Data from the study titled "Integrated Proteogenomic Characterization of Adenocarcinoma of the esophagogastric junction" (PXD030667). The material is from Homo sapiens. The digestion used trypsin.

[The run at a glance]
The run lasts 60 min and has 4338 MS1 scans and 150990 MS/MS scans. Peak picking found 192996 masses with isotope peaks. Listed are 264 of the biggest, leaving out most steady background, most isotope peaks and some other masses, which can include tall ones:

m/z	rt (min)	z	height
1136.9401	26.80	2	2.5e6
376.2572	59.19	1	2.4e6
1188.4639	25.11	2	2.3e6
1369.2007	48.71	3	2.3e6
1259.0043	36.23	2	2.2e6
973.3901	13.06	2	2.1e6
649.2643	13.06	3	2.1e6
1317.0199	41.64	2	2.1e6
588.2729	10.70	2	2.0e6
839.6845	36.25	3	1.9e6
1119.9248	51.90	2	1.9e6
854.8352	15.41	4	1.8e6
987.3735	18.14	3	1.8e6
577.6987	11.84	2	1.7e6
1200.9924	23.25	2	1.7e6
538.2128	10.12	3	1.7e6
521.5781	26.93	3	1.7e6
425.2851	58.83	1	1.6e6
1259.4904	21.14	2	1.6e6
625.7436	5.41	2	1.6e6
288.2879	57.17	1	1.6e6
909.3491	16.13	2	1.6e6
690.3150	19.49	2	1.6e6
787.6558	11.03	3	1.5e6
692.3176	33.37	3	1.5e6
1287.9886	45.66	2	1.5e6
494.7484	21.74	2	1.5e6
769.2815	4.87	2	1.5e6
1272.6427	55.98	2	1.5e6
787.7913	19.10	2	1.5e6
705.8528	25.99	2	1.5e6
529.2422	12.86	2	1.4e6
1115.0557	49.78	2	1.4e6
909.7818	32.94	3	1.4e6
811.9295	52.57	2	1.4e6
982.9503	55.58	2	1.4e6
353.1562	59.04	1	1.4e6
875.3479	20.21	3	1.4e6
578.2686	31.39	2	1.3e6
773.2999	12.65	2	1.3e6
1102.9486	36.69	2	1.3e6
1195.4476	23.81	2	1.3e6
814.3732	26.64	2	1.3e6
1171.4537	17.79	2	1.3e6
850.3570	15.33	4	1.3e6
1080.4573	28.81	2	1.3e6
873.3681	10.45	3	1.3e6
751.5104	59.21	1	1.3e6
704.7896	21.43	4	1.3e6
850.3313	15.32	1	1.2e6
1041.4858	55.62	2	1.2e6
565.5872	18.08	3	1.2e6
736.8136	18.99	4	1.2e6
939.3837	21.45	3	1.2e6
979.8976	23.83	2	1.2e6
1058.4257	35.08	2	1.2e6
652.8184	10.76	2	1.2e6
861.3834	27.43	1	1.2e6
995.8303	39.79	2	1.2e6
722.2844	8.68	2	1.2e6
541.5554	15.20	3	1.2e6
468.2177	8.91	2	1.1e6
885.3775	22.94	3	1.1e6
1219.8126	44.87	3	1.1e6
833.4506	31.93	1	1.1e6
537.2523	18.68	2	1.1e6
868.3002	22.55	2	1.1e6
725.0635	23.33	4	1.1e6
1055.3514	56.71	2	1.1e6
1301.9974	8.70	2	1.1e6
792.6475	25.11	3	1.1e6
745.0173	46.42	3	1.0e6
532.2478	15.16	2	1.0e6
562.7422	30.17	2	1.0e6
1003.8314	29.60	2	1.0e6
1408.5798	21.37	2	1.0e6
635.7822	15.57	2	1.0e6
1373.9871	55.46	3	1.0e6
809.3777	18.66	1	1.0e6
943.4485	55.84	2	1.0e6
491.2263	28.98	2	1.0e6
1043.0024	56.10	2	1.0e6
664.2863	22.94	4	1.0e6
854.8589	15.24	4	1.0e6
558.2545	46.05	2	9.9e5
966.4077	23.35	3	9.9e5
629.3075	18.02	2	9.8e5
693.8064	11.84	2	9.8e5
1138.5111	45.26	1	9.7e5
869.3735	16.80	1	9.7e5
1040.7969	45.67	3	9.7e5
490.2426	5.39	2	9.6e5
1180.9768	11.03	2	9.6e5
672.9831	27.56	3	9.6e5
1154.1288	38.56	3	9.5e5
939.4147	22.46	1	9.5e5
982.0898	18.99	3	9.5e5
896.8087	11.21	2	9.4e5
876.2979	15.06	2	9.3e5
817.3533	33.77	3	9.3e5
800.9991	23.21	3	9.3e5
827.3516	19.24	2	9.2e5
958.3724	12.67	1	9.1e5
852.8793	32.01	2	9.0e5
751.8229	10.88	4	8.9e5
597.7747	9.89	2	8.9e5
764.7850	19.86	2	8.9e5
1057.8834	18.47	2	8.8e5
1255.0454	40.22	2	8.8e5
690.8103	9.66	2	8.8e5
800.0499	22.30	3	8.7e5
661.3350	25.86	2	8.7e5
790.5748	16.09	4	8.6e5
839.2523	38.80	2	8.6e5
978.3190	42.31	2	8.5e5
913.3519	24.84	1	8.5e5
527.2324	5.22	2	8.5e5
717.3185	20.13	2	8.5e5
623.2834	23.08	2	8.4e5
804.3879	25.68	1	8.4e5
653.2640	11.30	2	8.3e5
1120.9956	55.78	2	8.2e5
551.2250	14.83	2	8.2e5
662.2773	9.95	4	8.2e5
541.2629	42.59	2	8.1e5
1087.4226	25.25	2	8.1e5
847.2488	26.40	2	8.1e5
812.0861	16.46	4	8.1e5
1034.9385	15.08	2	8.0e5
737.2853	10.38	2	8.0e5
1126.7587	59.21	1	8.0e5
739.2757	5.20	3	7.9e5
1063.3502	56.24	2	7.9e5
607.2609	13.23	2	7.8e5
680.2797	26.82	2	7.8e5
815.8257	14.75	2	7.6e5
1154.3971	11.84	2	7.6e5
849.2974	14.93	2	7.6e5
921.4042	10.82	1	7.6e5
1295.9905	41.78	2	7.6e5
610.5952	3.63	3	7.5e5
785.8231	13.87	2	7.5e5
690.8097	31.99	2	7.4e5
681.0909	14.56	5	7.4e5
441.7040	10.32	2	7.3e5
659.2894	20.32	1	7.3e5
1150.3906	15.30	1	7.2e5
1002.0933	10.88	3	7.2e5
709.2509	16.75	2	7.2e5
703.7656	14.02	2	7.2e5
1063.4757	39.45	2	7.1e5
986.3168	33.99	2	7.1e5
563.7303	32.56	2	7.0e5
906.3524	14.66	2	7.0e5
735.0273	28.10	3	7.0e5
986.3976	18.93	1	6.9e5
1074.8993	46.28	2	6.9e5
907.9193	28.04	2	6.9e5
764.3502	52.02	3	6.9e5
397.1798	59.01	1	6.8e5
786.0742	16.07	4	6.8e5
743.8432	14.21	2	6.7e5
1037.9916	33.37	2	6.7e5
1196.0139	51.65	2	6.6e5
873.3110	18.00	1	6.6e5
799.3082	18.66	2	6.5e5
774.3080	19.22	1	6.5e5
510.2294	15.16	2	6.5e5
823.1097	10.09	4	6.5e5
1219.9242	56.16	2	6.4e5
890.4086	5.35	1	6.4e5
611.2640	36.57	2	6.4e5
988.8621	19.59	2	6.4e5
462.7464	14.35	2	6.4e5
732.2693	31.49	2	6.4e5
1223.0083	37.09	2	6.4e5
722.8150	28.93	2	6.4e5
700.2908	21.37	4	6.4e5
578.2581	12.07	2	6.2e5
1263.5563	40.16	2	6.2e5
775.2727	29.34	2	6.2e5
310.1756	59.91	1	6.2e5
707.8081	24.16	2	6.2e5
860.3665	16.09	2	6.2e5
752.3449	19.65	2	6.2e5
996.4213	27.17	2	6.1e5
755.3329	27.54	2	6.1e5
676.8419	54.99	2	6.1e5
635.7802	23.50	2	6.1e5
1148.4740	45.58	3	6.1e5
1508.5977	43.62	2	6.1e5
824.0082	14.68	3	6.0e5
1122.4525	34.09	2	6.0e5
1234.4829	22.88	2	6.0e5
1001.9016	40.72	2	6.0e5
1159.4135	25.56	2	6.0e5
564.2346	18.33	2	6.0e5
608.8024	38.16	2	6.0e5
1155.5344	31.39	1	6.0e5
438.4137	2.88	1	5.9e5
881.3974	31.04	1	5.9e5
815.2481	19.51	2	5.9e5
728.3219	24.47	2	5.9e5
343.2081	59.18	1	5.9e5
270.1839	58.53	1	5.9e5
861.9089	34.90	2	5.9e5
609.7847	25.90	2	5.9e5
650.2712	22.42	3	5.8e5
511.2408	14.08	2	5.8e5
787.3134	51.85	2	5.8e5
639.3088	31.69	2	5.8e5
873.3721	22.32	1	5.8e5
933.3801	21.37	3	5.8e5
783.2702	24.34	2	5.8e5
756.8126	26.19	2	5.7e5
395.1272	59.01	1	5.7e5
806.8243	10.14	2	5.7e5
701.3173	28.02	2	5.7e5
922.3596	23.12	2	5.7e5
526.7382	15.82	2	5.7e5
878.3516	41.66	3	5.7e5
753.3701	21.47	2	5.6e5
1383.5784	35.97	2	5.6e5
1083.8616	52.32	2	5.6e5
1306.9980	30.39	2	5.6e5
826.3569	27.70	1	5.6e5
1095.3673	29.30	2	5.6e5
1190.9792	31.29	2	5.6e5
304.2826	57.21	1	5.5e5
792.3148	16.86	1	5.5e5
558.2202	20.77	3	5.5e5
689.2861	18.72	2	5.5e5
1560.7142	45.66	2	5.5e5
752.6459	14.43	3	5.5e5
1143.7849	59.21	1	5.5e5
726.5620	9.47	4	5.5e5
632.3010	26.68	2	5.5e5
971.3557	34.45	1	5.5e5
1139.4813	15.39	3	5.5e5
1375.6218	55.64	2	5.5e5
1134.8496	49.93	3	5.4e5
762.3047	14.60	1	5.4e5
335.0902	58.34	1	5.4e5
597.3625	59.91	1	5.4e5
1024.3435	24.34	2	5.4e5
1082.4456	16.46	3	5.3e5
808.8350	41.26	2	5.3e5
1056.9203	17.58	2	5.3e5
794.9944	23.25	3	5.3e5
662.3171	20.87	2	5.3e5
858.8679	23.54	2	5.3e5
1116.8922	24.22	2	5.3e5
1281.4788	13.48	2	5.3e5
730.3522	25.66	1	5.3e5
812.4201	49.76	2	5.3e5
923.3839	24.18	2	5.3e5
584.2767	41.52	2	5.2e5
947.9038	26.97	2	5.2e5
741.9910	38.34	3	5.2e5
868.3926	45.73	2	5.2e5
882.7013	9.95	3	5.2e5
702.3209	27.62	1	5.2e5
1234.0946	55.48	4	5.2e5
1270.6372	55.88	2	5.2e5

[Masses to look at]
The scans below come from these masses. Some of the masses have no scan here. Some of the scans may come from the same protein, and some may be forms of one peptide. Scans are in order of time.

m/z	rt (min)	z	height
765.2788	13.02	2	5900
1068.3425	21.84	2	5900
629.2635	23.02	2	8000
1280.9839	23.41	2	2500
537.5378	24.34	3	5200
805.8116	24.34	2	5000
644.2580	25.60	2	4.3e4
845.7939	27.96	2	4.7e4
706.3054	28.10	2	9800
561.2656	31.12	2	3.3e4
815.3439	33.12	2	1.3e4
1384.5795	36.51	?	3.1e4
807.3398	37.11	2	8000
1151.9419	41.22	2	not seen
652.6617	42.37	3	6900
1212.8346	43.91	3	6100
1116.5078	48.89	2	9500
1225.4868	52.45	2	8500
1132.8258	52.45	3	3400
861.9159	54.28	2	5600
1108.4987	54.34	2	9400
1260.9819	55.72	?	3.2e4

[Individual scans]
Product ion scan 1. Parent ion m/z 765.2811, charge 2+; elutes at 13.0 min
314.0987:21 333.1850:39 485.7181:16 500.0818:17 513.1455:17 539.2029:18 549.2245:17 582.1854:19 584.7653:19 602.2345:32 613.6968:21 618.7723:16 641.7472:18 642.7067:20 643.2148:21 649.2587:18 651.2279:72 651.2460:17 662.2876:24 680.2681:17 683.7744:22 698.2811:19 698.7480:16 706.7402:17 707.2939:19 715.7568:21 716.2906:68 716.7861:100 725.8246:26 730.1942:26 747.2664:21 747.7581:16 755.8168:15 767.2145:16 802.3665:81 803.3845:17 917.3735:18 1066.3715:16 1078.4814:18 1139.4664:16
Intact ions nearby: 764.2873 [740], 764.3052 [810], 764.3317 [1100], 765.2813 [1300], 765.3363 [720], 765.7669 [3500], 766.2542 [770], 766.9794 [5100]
First choice: VEC[+57.0215]GS[+79.9663]DPEENSAR 90%
Assigned peaks: 716.7861 -> p-98^2+i; 802.3665 -> y7; 651.2279 -> y11^2; 716.2906 -> p-98^2; 333.1850 -> y3; 602.2345 -> y11-98^2; 715.7568 -> y12^2; 642.7067 -> y11-17^2; 706.7402 -> y12-18^2; 500.0818 -> int(C[+57.0215]GS[+79.9663]D); 1066.3715 -> y9-18

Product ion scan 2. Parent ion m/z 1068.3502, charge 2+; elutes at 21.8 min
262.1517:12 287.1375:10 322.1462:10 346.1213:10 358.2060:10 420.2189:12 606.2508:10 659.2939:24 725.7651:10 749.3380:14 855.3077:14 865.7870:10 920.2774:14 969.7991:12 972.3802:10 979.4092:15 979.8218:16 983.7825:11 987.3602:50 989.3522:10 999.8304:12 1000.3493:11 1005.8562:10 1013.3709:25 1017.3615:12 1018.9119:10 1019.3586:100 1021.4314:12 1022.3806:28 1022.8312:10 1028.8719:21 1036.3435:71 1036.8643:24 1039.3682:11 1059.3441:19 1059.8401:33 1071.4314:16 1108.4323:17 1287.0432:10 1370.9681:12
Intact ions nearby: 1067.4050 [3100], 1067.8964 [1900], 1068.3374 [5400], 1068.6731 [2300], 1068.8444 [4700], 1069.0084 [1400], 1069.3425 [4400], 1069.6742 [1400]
First choice: none found

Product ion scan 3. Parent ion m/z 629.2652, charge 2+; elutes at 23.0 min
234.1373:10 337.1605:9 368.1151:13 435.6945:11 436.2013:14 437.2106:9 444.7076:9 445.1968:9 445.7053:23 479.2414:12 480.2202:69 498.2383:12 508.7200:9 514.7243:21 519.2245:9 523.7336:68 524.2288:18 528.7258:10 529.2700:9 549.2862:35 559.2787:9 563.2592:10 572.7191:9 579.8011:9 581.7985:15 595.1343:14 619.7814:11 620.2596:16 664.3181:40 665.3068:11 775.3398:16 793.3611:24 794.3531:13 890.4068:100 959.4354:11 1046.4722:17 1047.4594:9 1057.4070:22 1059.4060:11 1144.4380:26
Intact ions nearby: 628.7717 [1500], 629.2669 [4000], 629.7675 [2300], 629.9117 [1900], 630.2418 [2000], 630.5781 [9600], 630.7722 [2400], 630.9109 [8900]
First choice: ISS[+79.9663]PEDISDSK 99%
Assigned peaks: 890.4068 -> y8; 480.2202 -> y9-98^2; 523.7336 -> y10-98^2; 664.3181 -> y6; 549.2862 -> y5; 1144.4380 -> y10; 793.3611 -> y7; 445.7053 -> y8^2; 1057.4070 -> y9; 1046.4722 -> y10-98; 620.2596 -> p-18^2; 775.3398 -> y7-18; 436.2013 -> y4; 368.1151 -> b3; 959.4354 -> y9-98; 572.7191 -> y10^2

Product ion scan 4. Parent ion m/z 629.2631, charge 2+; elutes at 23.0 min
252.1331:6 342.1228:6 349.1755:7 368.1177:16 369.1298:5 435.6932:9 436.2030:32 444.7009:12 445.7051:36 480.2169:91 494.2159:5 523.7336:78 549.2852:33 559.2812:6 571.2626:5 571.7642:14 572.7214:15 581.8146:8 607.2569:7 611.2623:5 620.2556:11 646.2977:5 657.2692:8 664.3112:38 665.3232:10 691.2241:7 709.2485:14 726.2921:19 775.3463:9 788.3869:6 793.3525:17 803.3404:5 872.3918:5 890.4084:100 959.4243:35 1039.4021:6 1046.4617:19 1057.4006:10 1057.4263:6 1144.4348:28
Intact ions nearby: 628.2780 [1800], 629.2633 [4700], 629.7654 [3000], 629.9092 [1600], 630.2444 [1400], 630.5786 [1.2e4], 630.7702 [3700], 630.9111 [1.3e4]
Same precursor as scan 3 and at about the same time. Recurring here: scan 3's y5, y6, y7, y8, y8^2, y9, y10 and y10^2.
First choice: ISS[+79.9663]PEDISDSK 99%
Assigned peaks: 890.4084 -> y8; 480.2169 -> y9-98^2; 523.7336 -> y10-98^2; 664.3112 -> y6; 445.7051 -> y8^2; 959.4243 -> y9-98; 549.2852 -> y5; 436.2030 -> y4; 1144.4348 -> y10; 1046.4617 -> y10-98; 793.3525 -> y7; 368.1177 -> b3; 572.7214 -> y10^2; 709.2485 -> b6; 620.2556 -> p-18^2; 1057.4006 -> y9; 775.3463 -> y7-18; 657.2692 -> int(PEDISD); 349.1755 -> y3; 691.2241 -> b6-18; 1039.4021 -> y9-18; 611.2623 -> b6-98; 872.3918 -> y8-18; 646.2977 -> y6-18

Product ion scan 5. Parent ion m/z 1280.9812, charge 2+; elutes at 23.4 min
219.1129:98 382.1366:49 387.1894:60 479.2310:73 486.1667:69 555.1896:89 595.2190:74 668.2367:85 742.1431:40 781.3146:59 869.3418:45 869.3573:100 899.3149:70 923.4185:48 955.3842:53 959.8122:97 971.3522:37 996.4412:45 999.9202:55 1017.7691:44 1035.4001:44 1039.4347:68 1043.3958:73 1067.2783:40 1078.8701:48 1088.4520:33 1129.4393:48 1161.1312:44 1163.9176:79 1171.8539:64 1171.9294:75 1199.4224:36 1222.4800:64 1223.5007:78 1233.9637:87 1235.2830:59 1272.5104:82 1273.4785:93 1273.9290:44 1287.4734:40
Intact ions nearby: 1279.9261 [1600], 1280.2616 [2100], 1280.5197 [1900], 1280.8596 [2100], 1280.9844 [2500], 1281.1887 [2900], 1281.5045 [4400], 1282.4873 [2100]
First choice: AFC[+57.0215]ASSGSDSGGSSSSSSSSINS[+79.9663]PDR 55%
Assigned peaks: 219.1129 -> b2; 668.2367 -> y5; 1171.9294 -> y24^2; 387.1894 -> y3; 781.3146 -> y6; 955.3842 -> y8; 1129.4393 -> y10

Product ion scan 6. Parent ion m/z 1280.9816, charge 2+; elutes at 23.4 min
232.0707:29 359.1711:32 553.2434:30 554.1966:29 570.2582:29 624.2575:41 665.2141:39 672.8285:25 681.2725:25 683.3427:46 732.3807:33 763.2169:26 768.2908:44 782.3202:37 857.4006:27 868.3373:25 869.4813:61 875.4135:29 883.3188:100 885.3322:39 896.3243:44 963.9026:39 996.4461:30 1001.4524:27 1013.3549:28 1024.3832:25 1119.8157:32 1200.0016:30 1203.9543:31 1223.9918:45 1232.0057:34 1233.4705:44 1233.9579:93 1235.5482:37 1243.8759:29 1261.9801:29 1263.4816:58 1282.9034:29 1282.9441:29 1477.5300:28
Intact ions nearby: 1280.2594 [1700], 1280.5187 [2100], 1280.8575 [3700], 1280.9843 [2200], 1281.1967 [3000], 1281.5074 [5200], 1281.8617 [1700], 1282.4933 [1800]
First choice: AFC[+57.0215]ASSGSDSGGSSSSSSSSINS[+79.9663]PDR 90%
Assigned peaks: 883.3188 -> b9; 683.3427 -> y6-98; 768.2908 -> b8; 963.9026 -> y21-98^2; 1232.0057 -> p-98^2; 554.1966 -> y4; 570.2582 -> y5-98; 857.4006 -> y8-98; 681.2725 -> b7

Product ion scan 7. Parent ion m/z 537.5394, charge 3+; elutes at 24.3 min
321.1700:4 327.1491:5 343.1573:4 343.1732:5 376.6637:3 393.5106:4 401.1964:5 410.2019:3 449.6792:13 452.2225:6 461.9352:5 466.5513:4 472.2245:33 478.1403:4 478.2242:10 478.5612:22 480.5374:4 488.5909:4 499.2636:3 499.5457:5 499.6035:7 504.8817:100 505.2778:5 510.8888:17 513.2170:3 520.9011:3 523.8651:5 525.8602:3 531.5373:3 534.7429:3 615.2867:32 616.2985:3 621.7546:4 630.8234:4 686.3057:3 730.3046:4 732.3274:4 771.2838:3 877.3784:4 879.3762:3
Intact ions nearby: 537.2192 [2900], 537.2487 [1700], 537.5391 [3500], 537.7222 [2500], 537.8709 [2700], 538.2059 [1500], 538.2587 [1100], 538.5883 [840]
First choice: S[+79.9663]RSRS[+79.9663]FDYNYR 35%; or S[+79.9663]RS[+79.9663]RSFDYNYR 35%; or SRS[+79.9663]RS[+79.9663]FDYNYR 15%
Assigned peaks under the best match: 504.8817 -> p-98^3; 615.2867 -> y4; 449.6792 -> b7-98^2; 452.2225 -> y3; 730.3046 -> y5; 877.3784 -> y6; 531.5373 -> p-18^3

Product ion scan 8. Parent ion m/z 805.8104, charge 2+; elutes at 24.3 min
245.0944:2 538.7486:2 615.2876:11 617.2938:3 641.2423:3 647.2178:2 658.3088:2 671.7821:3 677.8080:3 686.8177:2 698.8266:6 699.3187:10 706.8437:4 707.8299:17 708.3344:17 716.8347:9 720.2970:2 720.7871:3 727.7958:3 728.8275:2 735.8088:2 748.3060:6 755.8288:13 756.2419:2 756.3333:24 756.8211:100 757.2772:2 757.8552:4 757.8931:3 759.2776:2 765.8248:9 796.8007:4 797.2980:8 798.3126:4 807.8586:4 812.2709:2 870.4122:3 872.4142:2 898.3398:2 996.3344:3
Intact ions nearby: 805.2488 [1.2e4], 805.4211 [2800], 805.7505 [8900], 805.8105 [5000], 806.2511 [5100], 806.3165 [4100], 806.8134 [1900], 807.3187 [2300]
First choice: S[+79.9663]RSRS[+79.9663]FDYNYR 20%; or S[+79.9663]RS[+79.9663]RSFDYNYR 20%; or SRS[+79.9663]RS[+79.9663]FDYNYR 15%
Assigned peaks under the best match: 756.8211 -> p-98^2; 615.2876 -> y4; 797.2980 -> p-17^2; 796.8007 -> p-18^2; 996.3344 -> b7; 898.3398 -> b7-98

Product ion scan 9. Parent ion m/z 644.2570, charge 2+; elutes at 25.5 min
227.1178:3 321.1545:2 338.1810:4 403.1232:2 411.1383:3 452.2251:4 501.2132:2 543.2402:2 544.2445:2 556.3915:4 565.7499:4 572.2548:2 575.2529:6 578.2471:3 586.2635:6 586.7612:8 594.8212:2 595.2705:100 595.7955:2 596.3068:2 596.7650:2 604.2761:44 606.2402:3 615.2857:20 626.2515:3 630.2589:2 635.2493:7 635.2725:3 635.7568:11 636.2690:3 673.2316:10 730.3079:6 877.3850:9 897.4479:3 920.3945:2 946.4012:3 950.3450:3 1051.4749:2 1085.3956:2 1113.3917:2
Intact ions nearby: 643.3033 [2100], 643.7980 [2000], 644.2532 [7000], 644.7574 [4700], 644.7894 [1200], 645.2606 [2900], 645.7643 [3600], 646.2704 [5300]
First choice: SRS[+79.9663]FDYNYR 80%; or S[+79.9663]RSFDYNYR 20%
Assigned peaks under the best match: 595.2705 -> p-98^2; 615.2857 -> y4; 635.7568 -> p-17^2; 673.2316 -> b5; 877.3850 -> y6; 635.2493 -> p-18^2; 575.2529 -> b5-98; 730.3079 -> y5; 338.1810 -> y2; 452.2251 -> y3; 950.3450 -> b7; 227.1178 -> b2-17; 946.4012 -> y7-98; 411.1383 -> b3; 321.1545 -> y2-17; 1113.3917 -> b8

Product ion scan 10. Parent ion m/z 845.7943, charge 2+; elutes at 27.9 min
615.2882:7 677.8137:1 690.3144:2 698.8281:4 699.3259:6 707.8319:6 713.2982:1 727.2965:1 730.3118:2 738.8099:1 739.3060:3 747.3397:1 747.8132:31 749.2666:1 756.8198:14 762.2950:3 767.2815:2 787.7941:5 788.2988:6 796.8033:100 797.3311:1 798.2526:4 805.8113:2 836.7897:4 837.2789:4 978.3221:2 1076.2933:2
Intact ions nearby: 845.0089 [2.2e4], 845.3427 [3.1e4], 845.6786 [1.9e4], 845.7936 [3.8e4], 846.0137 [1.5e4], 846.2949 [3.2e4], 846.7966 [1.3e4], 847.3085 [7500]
First choice: S[+79.9663]RS[+79.9663]RS[+79.9663]FDYNYR 50%
Assigned peaks: 796.8033 -> p-98^2; 615.2882 -> y4; 837.2789 -> p-17^2; 836.7897 -> p-18^2; 762.2950 -> y10^2; 730.3118 -> y5; 1076.2933 -> b7; 978.3221 -> b7-98; 713.2982 -> y5-17

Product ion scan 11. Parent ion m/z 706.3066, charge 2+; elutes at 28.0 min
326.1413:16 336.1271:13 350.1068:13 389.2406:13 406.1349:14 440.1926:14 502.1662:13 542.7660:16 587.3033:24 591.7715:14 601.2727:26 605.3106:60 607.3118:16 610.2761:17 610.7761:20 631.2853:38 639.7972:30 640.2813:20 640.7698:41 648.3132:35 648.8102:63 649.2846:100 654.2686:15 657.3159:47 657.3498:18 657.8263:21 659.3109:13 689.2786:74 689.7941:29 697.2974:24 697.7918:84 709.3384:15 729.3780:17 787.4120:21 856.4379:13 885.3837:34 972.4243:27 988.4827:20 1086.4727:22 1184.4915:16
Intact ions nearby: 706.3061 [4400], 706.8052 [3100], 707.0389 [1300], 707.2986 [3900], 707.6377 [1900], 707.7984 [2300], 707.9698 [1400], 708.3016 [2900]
First choice: NPNNSS[+79.9663]LSEEIK 90%; or NPNNSSLS[+79.9663]EEIK 5%
Assigned peaks under the best match: 649.2846 -> y11^2; 697.7918 -> p-17^2; 605.3106 -> y5; 657.3159 -> p-98^2; 640.7698 -> y11-17^2; 885.3837 -> y7; 972.4243 -> y8; 697.2974 -> p-18^2; 587.3033 -> y5-18; 1086.4727 -> y9; 787.4120 -> y7-98; 988.4827 -> y9-98; 640.2813 -> y11-18^2; 326.1413 -> b3; 709.3384 -> b7-98; 440.1926 -> b4; 389.2406 -> y3

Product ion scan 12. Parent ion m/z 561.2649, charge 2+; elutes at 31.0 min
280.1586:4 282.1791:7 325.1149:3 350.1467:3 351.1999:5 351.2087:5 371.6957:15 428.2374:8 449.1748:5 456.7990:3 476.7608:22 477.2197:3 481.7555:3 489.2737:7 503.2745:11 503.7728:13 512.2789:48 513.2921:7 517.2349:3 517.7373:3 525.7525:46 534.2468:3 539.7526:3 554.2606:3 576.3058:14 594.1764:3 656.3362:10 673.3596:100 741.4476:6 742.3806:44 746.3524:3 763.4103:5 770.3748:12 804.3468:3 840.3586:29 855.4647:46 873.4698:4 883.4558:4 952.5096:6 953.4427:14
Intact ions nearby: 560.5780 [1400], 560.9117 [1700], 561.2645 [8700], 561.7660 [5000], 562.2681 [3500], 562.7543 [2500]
First choice: APLS[+79.9663]PSLNSR 99%
Assigned peaks: 673.3596 -> y6; 512.2789 -> p-98^2; 525.7525 -> y9^2; 855.4647 -> y8-98; 742.3806 -> y7-98; 840.3586 -> y7; 476.7608 -> y9-98^2; 371.6957 -> y7-98^2; 953.4427 -> y8; 576.3058 -> y5; 656.3362 -> y6-17; 428.2374 -> y8-98^2; 282.1791 -> b3; 489.2737 -> y4; 952.5096 -> y9-98; 351.1999 -> b4-98; 449.1748 -> b4; 746.3524 -> b7; 517.7373 -> y9-17^2+i; 517.2349 -> y9-17^2; 477.2197 -> y8^2

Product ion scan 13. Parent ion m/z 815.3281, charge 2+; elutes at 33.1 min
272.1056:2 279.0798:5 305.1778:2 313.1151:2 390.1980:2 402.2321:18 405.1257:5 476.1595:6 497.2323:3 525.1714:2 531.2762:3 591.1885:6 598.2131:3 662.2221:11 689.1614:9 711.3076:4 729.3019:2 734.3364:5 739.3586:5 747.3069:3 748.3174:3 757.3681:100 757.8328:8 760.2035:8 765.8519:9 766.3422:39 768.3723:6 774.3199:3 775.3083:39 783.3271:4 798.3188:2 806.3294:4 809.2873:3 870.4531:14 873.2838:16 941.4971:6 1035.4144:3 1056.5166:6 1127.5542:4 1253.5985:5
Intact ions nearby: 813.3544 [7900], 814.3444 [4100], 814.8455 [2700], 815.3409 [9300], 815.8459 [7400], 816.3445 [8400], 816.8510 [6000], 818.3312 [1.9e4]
First choice: M[+15.9949]MGS[+79.9663]ADALPEEPSAK 70%; or MM[+15.9949]GS[+79.9663]ADALPEEPSAK 25%
Assigned peaks under the best match: 757.3681 -> y7; 766.3422 -> p-98^2; 775.3083 -> b8-98; 402.2321 -> y4; 873.2838 -> b8; 870.4531 -> y8; 662.2221 -> b7-98; 689.1614 -> b6; 760.2035 -> b7; 941.4971 -> y9; 591.1885 -> b6-98; 1056.5166 -> y10; 476.1595 -> b5-98; 1253.5985 -> y13-98; 739.3586 -> y7-18; 279.0798 -> b2; 405.1257 -> b4-98; 1127.5542 -> y11; 783.3271 -> p-64^2; 806.3294 -> p-18^2; 809.2873 -> b8-64; 531.2762 -> y5; 305.1778 -> y3; 272.1056 -> b3-64

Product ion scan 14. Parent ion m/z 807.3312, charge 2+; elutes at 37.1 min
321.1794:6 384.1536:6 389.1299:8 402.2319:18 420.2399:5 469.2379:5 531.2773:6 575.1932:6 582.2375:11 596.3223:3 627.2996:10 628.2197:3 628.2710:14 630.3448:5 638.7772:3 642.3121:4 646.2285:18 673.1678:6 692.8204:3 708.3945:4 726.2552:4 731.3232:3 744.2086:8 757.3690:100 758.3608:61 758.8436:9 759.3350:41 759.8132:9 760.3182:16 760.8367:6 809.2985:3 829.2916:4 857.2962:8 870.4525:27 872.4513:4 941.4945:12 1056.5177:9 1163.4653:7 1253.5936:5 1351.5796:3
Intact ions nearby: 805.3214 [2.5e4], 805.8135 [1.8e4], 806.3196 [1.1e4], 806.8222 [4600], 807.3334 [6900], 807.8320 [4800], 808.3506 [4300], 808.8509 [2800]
First choice: MMGS[+79.9663]ADALPEEPSAK 99%
Assigned peaks: 757.3690 -> y7; 870.4525 -> y8; 402.2319 -> y4; 646.2285 -> b7-98; 941.4945 -> y9; 627.2996 -> y13-98^2; 1056.5177 -> y10; 389.1299 -> b4-98; 857.2962 -> b8; 744.2086 -> b7; 531.2773 -> y5; 575.1932 -> b6-98; 673.1678 -> b6; 1253.5936 -> y13-98; 829.2916 -> a8; 642.3121 -> y6-18; 1351.5796 -> y13; 692.8204 -> y14-98^2; 638.7772 -> y12-18^2

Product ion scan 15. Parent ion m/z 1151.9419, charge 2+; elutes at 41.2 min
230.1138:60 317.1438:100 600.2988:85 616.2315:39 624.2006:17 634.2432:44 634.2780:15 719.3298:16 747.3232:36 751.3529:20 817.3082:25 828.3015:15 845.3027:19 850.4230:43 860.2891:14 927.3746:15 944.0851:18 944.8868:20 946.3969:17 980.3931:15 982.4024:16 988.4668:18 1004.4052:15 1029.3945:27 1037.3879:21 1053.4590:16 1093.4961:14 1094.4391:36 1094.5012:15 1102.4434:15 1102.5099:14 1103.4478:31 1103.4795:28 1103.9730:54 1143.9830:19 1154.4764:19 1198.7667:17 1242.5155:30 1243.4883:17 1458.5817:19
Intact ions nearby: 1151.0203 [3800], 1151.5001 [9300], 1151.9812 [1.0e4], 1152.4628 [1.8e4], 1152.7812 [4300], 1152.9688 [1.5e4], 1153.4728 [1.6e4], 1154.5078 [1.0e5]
First choice: GEGSSS[+79.9663]FLSETC[+57.0215]HEDPSVSPN 45%; or GEGSS[+79.9663]SFLSETC[+57.0215]HEDPSVSPN 25%; or GEGS[+79.9663]SSFLSETC[+57.0215]HEDPSVSPN 20%
Assigned peaks under the best match: 317.1438 -> y3; 600.2988 -> y6; 230.1138 -> y2; 634.2432 -> b7-98; 747.3232 -> b8-98; 1242.5155 -> y11; 817.3082 -> a8; 1037.3879 -> b19^2; 944.8868 -> b18-98^2; 845.3027 -> b8; 1458.5817 -> y13

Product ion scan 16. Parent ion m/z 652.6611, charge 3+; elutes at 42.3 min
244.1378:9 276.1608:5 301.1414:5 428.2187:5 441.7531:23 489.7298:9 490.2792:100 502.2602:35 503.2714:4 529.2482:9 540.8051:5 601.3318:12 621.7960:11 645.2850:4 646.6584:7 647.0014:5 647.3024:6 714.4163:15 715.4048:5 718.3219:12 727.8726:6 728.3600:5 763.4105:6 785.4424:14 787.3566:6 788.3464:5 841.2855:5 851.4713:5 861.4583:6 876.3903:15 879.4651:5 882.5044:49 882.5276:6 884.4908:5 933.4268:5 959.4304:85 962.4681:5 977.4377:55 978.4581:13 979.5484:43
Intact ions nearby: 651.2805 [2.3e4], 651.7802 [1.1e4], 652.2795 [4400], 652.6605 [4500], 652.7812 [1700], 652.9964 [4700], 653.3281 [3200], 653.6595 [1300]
First choice: SRPS[+79.9663]PISATPPALVPETR 90%; or SRPSPIS[+79.9663]ATPPALVPETR 5%
Assigned peaks under the best match: 490.2792 -> y9^2; 959.4304 -> b9-18; 977.4377 -> b9; 882.5044 -> y8; 979.5484 -> y9; 502.2602 -> y4; 441.7531 -> y8^2; 876.3903 -> b8; 714.4163 -> y6; 785.4424 -> y7; 718.3219 -> b6; 601.3318 -> y5; 621.7960 -> b12^2; 529.2482 -> b10-17^2; 244.1378 -> b2; 646.6584 -> p-18^3; 727.8726 -> b14^2; 787.3566 -> b7-18; 276.1608 -> y2; 540.8051 -> y10^2; 788.3464 -> b7-17; 647.0014 -> p-17^3; 879.4651 -> b9-98

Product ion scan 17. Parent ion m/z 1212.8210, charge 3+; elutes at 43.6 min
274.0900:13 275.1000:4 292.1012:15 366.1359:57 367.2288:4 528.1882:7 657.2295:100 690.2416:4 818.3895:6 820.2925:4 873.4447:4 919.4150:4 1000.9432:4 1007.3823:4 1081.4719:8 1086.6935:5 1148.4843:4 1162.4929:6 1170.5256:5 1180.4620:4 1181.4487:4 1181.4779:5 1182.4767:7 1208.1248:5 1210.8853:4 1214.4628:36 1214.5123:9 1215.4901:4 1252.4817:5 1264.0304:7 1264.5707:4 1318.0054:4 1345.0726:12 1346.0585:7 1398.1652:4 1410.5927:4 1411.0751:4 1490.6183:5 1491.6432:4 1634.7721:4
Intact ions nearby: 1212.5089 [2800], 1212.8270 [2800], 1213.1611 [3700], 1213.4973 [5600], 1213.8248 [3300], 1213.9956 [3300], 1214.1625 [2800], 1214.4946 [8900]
First choice: no reliable match

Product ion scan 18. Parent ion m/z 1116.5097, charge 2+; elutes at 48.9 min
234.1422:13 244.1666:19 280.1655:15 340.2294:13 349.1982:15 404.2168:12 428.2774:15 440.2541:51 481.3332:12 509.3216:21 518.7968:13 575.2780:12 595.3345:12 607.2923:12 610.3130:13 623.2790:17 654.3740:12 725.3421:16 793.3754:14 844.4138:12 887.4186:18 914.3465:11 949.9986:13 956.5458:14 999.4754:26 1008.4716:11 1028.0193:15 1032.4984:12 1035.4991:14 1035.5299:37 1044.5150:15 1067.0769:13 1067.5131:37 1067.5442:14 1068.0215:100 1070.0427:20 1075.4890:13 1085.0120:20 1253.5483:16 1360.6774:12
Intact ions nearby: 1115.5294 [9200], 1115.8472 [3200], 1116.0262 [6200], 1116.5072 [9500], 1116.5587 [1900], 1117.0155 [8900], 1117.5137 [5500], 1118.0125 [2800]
First choice: VRAS[+79.9663]LSDLSSLDDVEGM[+15.9949]SVR 45%; or VRASLS[+79.9663]DLSSLDDVEGM[+15.9949]SVR 5%
Assigned peaks under the best match: 1067.5131 -> p-98^2; 509.3216 -> b5-98; 887.4186 -> b17-98^2; 793.3754 -> y7; 607.2923 -> b5; 844.4138 -> y8-64

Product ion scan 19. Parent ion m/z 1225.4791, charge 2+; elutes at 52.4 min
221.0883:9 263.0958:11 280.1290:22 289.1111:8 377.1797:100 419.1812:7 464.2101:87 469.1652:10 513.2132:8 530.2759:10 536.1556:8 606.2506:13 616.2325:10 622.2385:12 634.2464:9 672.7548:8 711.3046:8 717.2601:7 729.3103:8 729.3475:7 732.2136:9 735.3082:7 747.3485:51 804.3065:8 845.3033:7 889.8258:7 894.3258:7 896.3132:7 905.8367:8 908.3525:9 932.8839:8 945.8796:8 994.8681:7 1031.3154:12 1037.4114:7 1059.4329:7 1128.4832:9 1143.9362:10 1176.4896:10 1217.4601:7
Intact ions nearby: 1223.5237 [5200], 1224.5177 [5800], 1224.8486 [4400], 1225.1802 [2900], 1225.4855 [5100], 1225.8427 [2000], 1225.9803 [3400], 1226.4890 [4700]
First choice: GEGSSS[+79.9663]FLSETC[+57.0215]HEDPSVSPNF 30%; or GEGSS[+79.9663]SFLSETC[+57.0215]HEDPSVSPNF 30%; or GEGS[+79.9663]SSFLSETC[+57.0215]HEDPSVSPNF 25%
Assigned peaks under the best match: 377.1797 -> y3; 464.2101 -> y4; 747.3485 -> y7; 280.1290 -> y2; 263.0958 -> y2-17; 1176.4896 -> p-98^2; 634.2464 -> b7-98; 732.2136 -> b7; 1128.4832 -> y10; 729.3475 -> y7-18; 1037.4114 -> b19^2; 845.3033 -> b8

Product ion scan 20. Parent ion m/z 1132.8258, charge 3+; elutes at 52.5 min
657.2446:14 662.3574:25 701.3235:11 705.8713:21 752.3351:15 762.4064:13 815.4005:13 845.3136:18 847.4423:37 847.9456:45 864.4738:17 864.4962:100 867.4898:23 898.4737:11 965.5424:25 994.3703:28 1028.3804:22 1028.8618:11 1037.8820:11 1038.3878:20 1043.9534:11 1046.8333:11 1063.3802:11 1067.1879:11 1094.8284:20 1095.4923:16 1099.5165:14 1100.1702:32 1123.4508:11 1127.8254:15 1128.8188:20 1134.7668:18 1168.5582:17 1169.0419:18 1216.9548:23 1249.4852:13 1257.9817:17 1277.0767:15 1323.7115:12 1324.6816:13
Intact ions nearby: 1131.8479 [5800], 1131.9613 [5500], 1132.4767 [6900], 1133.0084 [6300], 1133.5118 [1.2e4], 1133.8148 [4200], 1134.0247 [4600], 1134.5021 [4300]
First choice: GEGSSS[+79.9663]FLSETC[+57.0215]HEDPSVSPNFTPPNPQALK 20%; or GEGSS[+79.9663]SFLSETC[+57.0215]HEDPSVSPNFTPPNPQALK 15%; or GEGS[+79.9663]SSFLSETC[+57.0215]HEDPSVSPNFTPPNPQALK 15%; or GEGSSSFLS[+79.9663]ETC[+57.0215]HEDPSVSPNFTPPNPQALK 5%
Assigned peaks under the best match: 864.4962 -> y8; 847.9456 -> y16^2+i; 847.4423 -> y16^2; 1100.1702 -> p-98^3; 662.3574 -> y12^2; 965.5424 -> y9; 1028.3804 -> b19-18^2; 705.8713 -> y13^2; 845.3136 -> b8; 1168.5582 -> y21^2; 1257.9817 -> b23-18^2; 1323.7115 -> y12

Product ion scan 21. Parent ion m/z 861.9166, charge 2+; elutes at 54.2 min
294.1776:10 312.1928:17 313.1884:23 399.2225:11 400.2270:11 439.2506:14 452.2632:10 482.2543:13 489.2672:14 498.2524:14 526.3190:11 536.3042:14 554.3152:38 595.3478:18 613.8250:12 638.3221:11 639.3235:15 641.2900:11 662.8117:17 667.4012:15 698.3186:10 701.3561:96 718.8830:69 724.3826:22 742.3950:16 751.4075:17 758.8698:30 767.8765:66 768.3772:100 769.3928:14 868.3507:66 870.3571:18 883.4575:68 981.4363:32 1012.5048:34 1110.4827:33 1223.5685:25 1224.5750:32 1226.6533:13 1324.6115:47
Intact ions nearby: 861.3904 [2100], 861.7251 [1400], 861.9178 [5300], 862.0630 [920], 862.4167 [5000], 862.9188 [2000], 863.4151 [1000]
First choice: STPLTLEIS[+79.9663]PDNSLR 99%
Assigned peaks: 768.3772 -> y13^2+i; 701.3561 -> y6; 718.8830 -> y13-98^2; 883.4575 -> y8-98; 868.3507 -> y7; 767.8765 -> y13^2; 1324.6115 -> y11; 554.3152 -> int(PLTLE); 1012.5048 -> y9-98; 1110.4827 -> y9; 981.4363 -> y8; 1224.5750 -> y10+i; 758.8698 -> y13-18^2; 1223.5685 -> y10; 724.3826 -> b7-18; 595.3478 -> b6-18; 662.8117 -> y11^2; 312.1928 -> int(TPL); 742.3950 -> b7; 667.4012 -> int(PLTLEI); 482.2543 -> b5-18; 613.8250 -> y11-98^2; 399.2225 -> b4

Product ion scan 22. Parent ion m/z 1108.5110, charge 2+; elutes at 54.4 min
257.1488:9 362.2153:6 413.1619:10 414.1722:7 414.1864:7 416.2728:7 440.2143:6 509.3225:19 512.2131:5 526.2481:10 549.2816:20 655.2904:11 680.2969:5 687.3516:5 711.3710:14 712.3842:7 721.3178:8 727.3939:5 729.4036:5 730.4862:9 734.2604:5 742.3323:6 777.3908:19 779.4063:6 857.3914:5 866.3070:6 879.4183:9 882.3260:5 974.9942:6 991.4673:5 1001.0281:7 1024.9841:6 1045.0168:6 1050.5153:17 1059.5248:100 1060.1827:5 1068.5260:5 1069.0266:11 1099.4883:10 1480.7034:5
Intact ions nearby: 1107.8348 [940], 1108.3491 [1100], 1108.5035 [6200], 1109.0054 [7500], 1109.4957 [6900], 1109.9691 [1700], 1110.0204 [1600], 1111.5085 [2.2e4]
First choice: VRAS[+79.9663]LSDLSSLDDVEGMSVR 60%; or VRASLS[+79.9663]DLSSLDDVEGMSVR 25%
Assigned peaks under the best match: 1059.5248 -> p-98^2; 549.2816 -> y5; 777.3908 -> y7; 509.3225 -> b5-98; 711.3710 -> b7-98; 879.4183 -> b17-98^2; 991.4673 -> b9-18

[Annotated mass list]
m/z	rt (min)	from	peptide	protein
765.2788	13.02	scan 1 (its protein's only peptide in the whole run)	VEC[+57.0215]GS[+79.9663]DPEENSAR	THRA (rests on one peptide)
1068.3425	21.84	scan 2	no label	-
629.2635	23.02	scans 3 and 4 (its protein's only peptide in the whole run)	ISS[+79.9663]PEDISDSK	ANKS4B (rests on one peptide)
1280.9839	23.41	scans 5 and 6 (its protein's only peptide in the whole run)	AFC[+57.0215]ASSGSDSGGSSSSSSSSINS[+79.9663]PDR	VCF1 (rests on one peptide)
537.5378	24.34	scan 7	S[+79.9663]RSRS[+79.9663]FDYNYR (site uncertain)	SRSF10
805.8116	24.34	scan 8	S[+79.9663]RSRS[+79.9663]FDYNYR (only a guess)	SRSF10, if the peptide is right
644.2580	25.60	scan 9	SRS[+79.9663]FDYNYR (site uncertain)	SRSF10
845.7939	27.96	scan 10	S[+79.9663]RS[+79.9663]RS[+79.9663]FDYNYR (uncertain)	SRSF10, if the peptide is right
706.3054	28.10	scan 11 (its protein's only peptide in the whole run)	NPNNSS[+79.9663]LSEEIK (site uncertain)	FERRY3 (rests on one peptide)
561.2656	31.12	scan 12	APLS[+79.9663]PSLNSR	FBXO42
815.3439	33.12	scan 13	M[+15.9949]MGS[+79.9663]ADALPEEPSAK (site uncertain)	USP14
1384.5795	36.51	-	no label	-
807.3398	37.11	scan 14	MMGS[+79.9663]ADALPEEPSAK	USP14
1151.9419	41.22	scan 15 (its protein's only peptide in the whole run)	GEGSSS[+79.9663]FLSETC[+57.0215]HEDPSVSPN (site uncertain)	PLCB1 (rests on one peptide)
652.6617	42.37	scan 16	SRPS[+79.9663]PISATPPALVPETR (site uncertain)	FBXO42
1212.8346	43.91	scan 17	no label	-
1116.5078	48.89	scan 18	VRAS[+79.9663]LSDLSSLDDVEGM[+15.9949]SVR (only a guess)	RNF34, if the peptide is right
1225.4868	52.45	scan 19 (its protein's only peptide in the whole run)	GEGSSS[+79.9663]FLSETC[+57.0215]HEDPSVSPNF (site uncertain)	PLCB1 (rests on one peptide)
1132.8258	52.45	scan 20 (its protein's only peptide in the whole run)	GEGSSS[+79.9663]FLSETC[+57.0215]HEDPSVSPNFTPPNPQALK (only a guess)	PLCB1, if the peptide is right (rests on one peptide)
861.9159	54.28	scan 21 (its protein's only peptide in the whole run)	STPLTLEIS[+79.9663]PDNSLR	PDZRN3 (rests on one peptide)
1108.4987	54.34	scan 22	VRAS[+79.9663]LSDLSSLDDVEGMSVR (site uncertain)	RNF34
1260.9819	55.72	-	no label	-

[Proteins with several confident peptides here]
- Scans 7 and 9: 2 peptides of Serine/arginine-rich splicing factor 10 (SRSF10, O75494). These scans cover residues 129-139 of its 262 residues. Scans 8 and 10 may belong here too.
- Scans 12 and 16: 2 peptides of F-box only protein 42 (FBXO42, Q6P3S6). These scans cover residues 362-387 of its 717 residues.
- Scans 15 and 19: 2 peptides of Isoform B of 1-phosphatidylinositol 4,5-bisphosphate phosphodiesterase beta-1 (PLCB1, Q9NQ66-2). These scans cover residues 1142-1163 of its 1173 residues. Scan 20 may belong here too.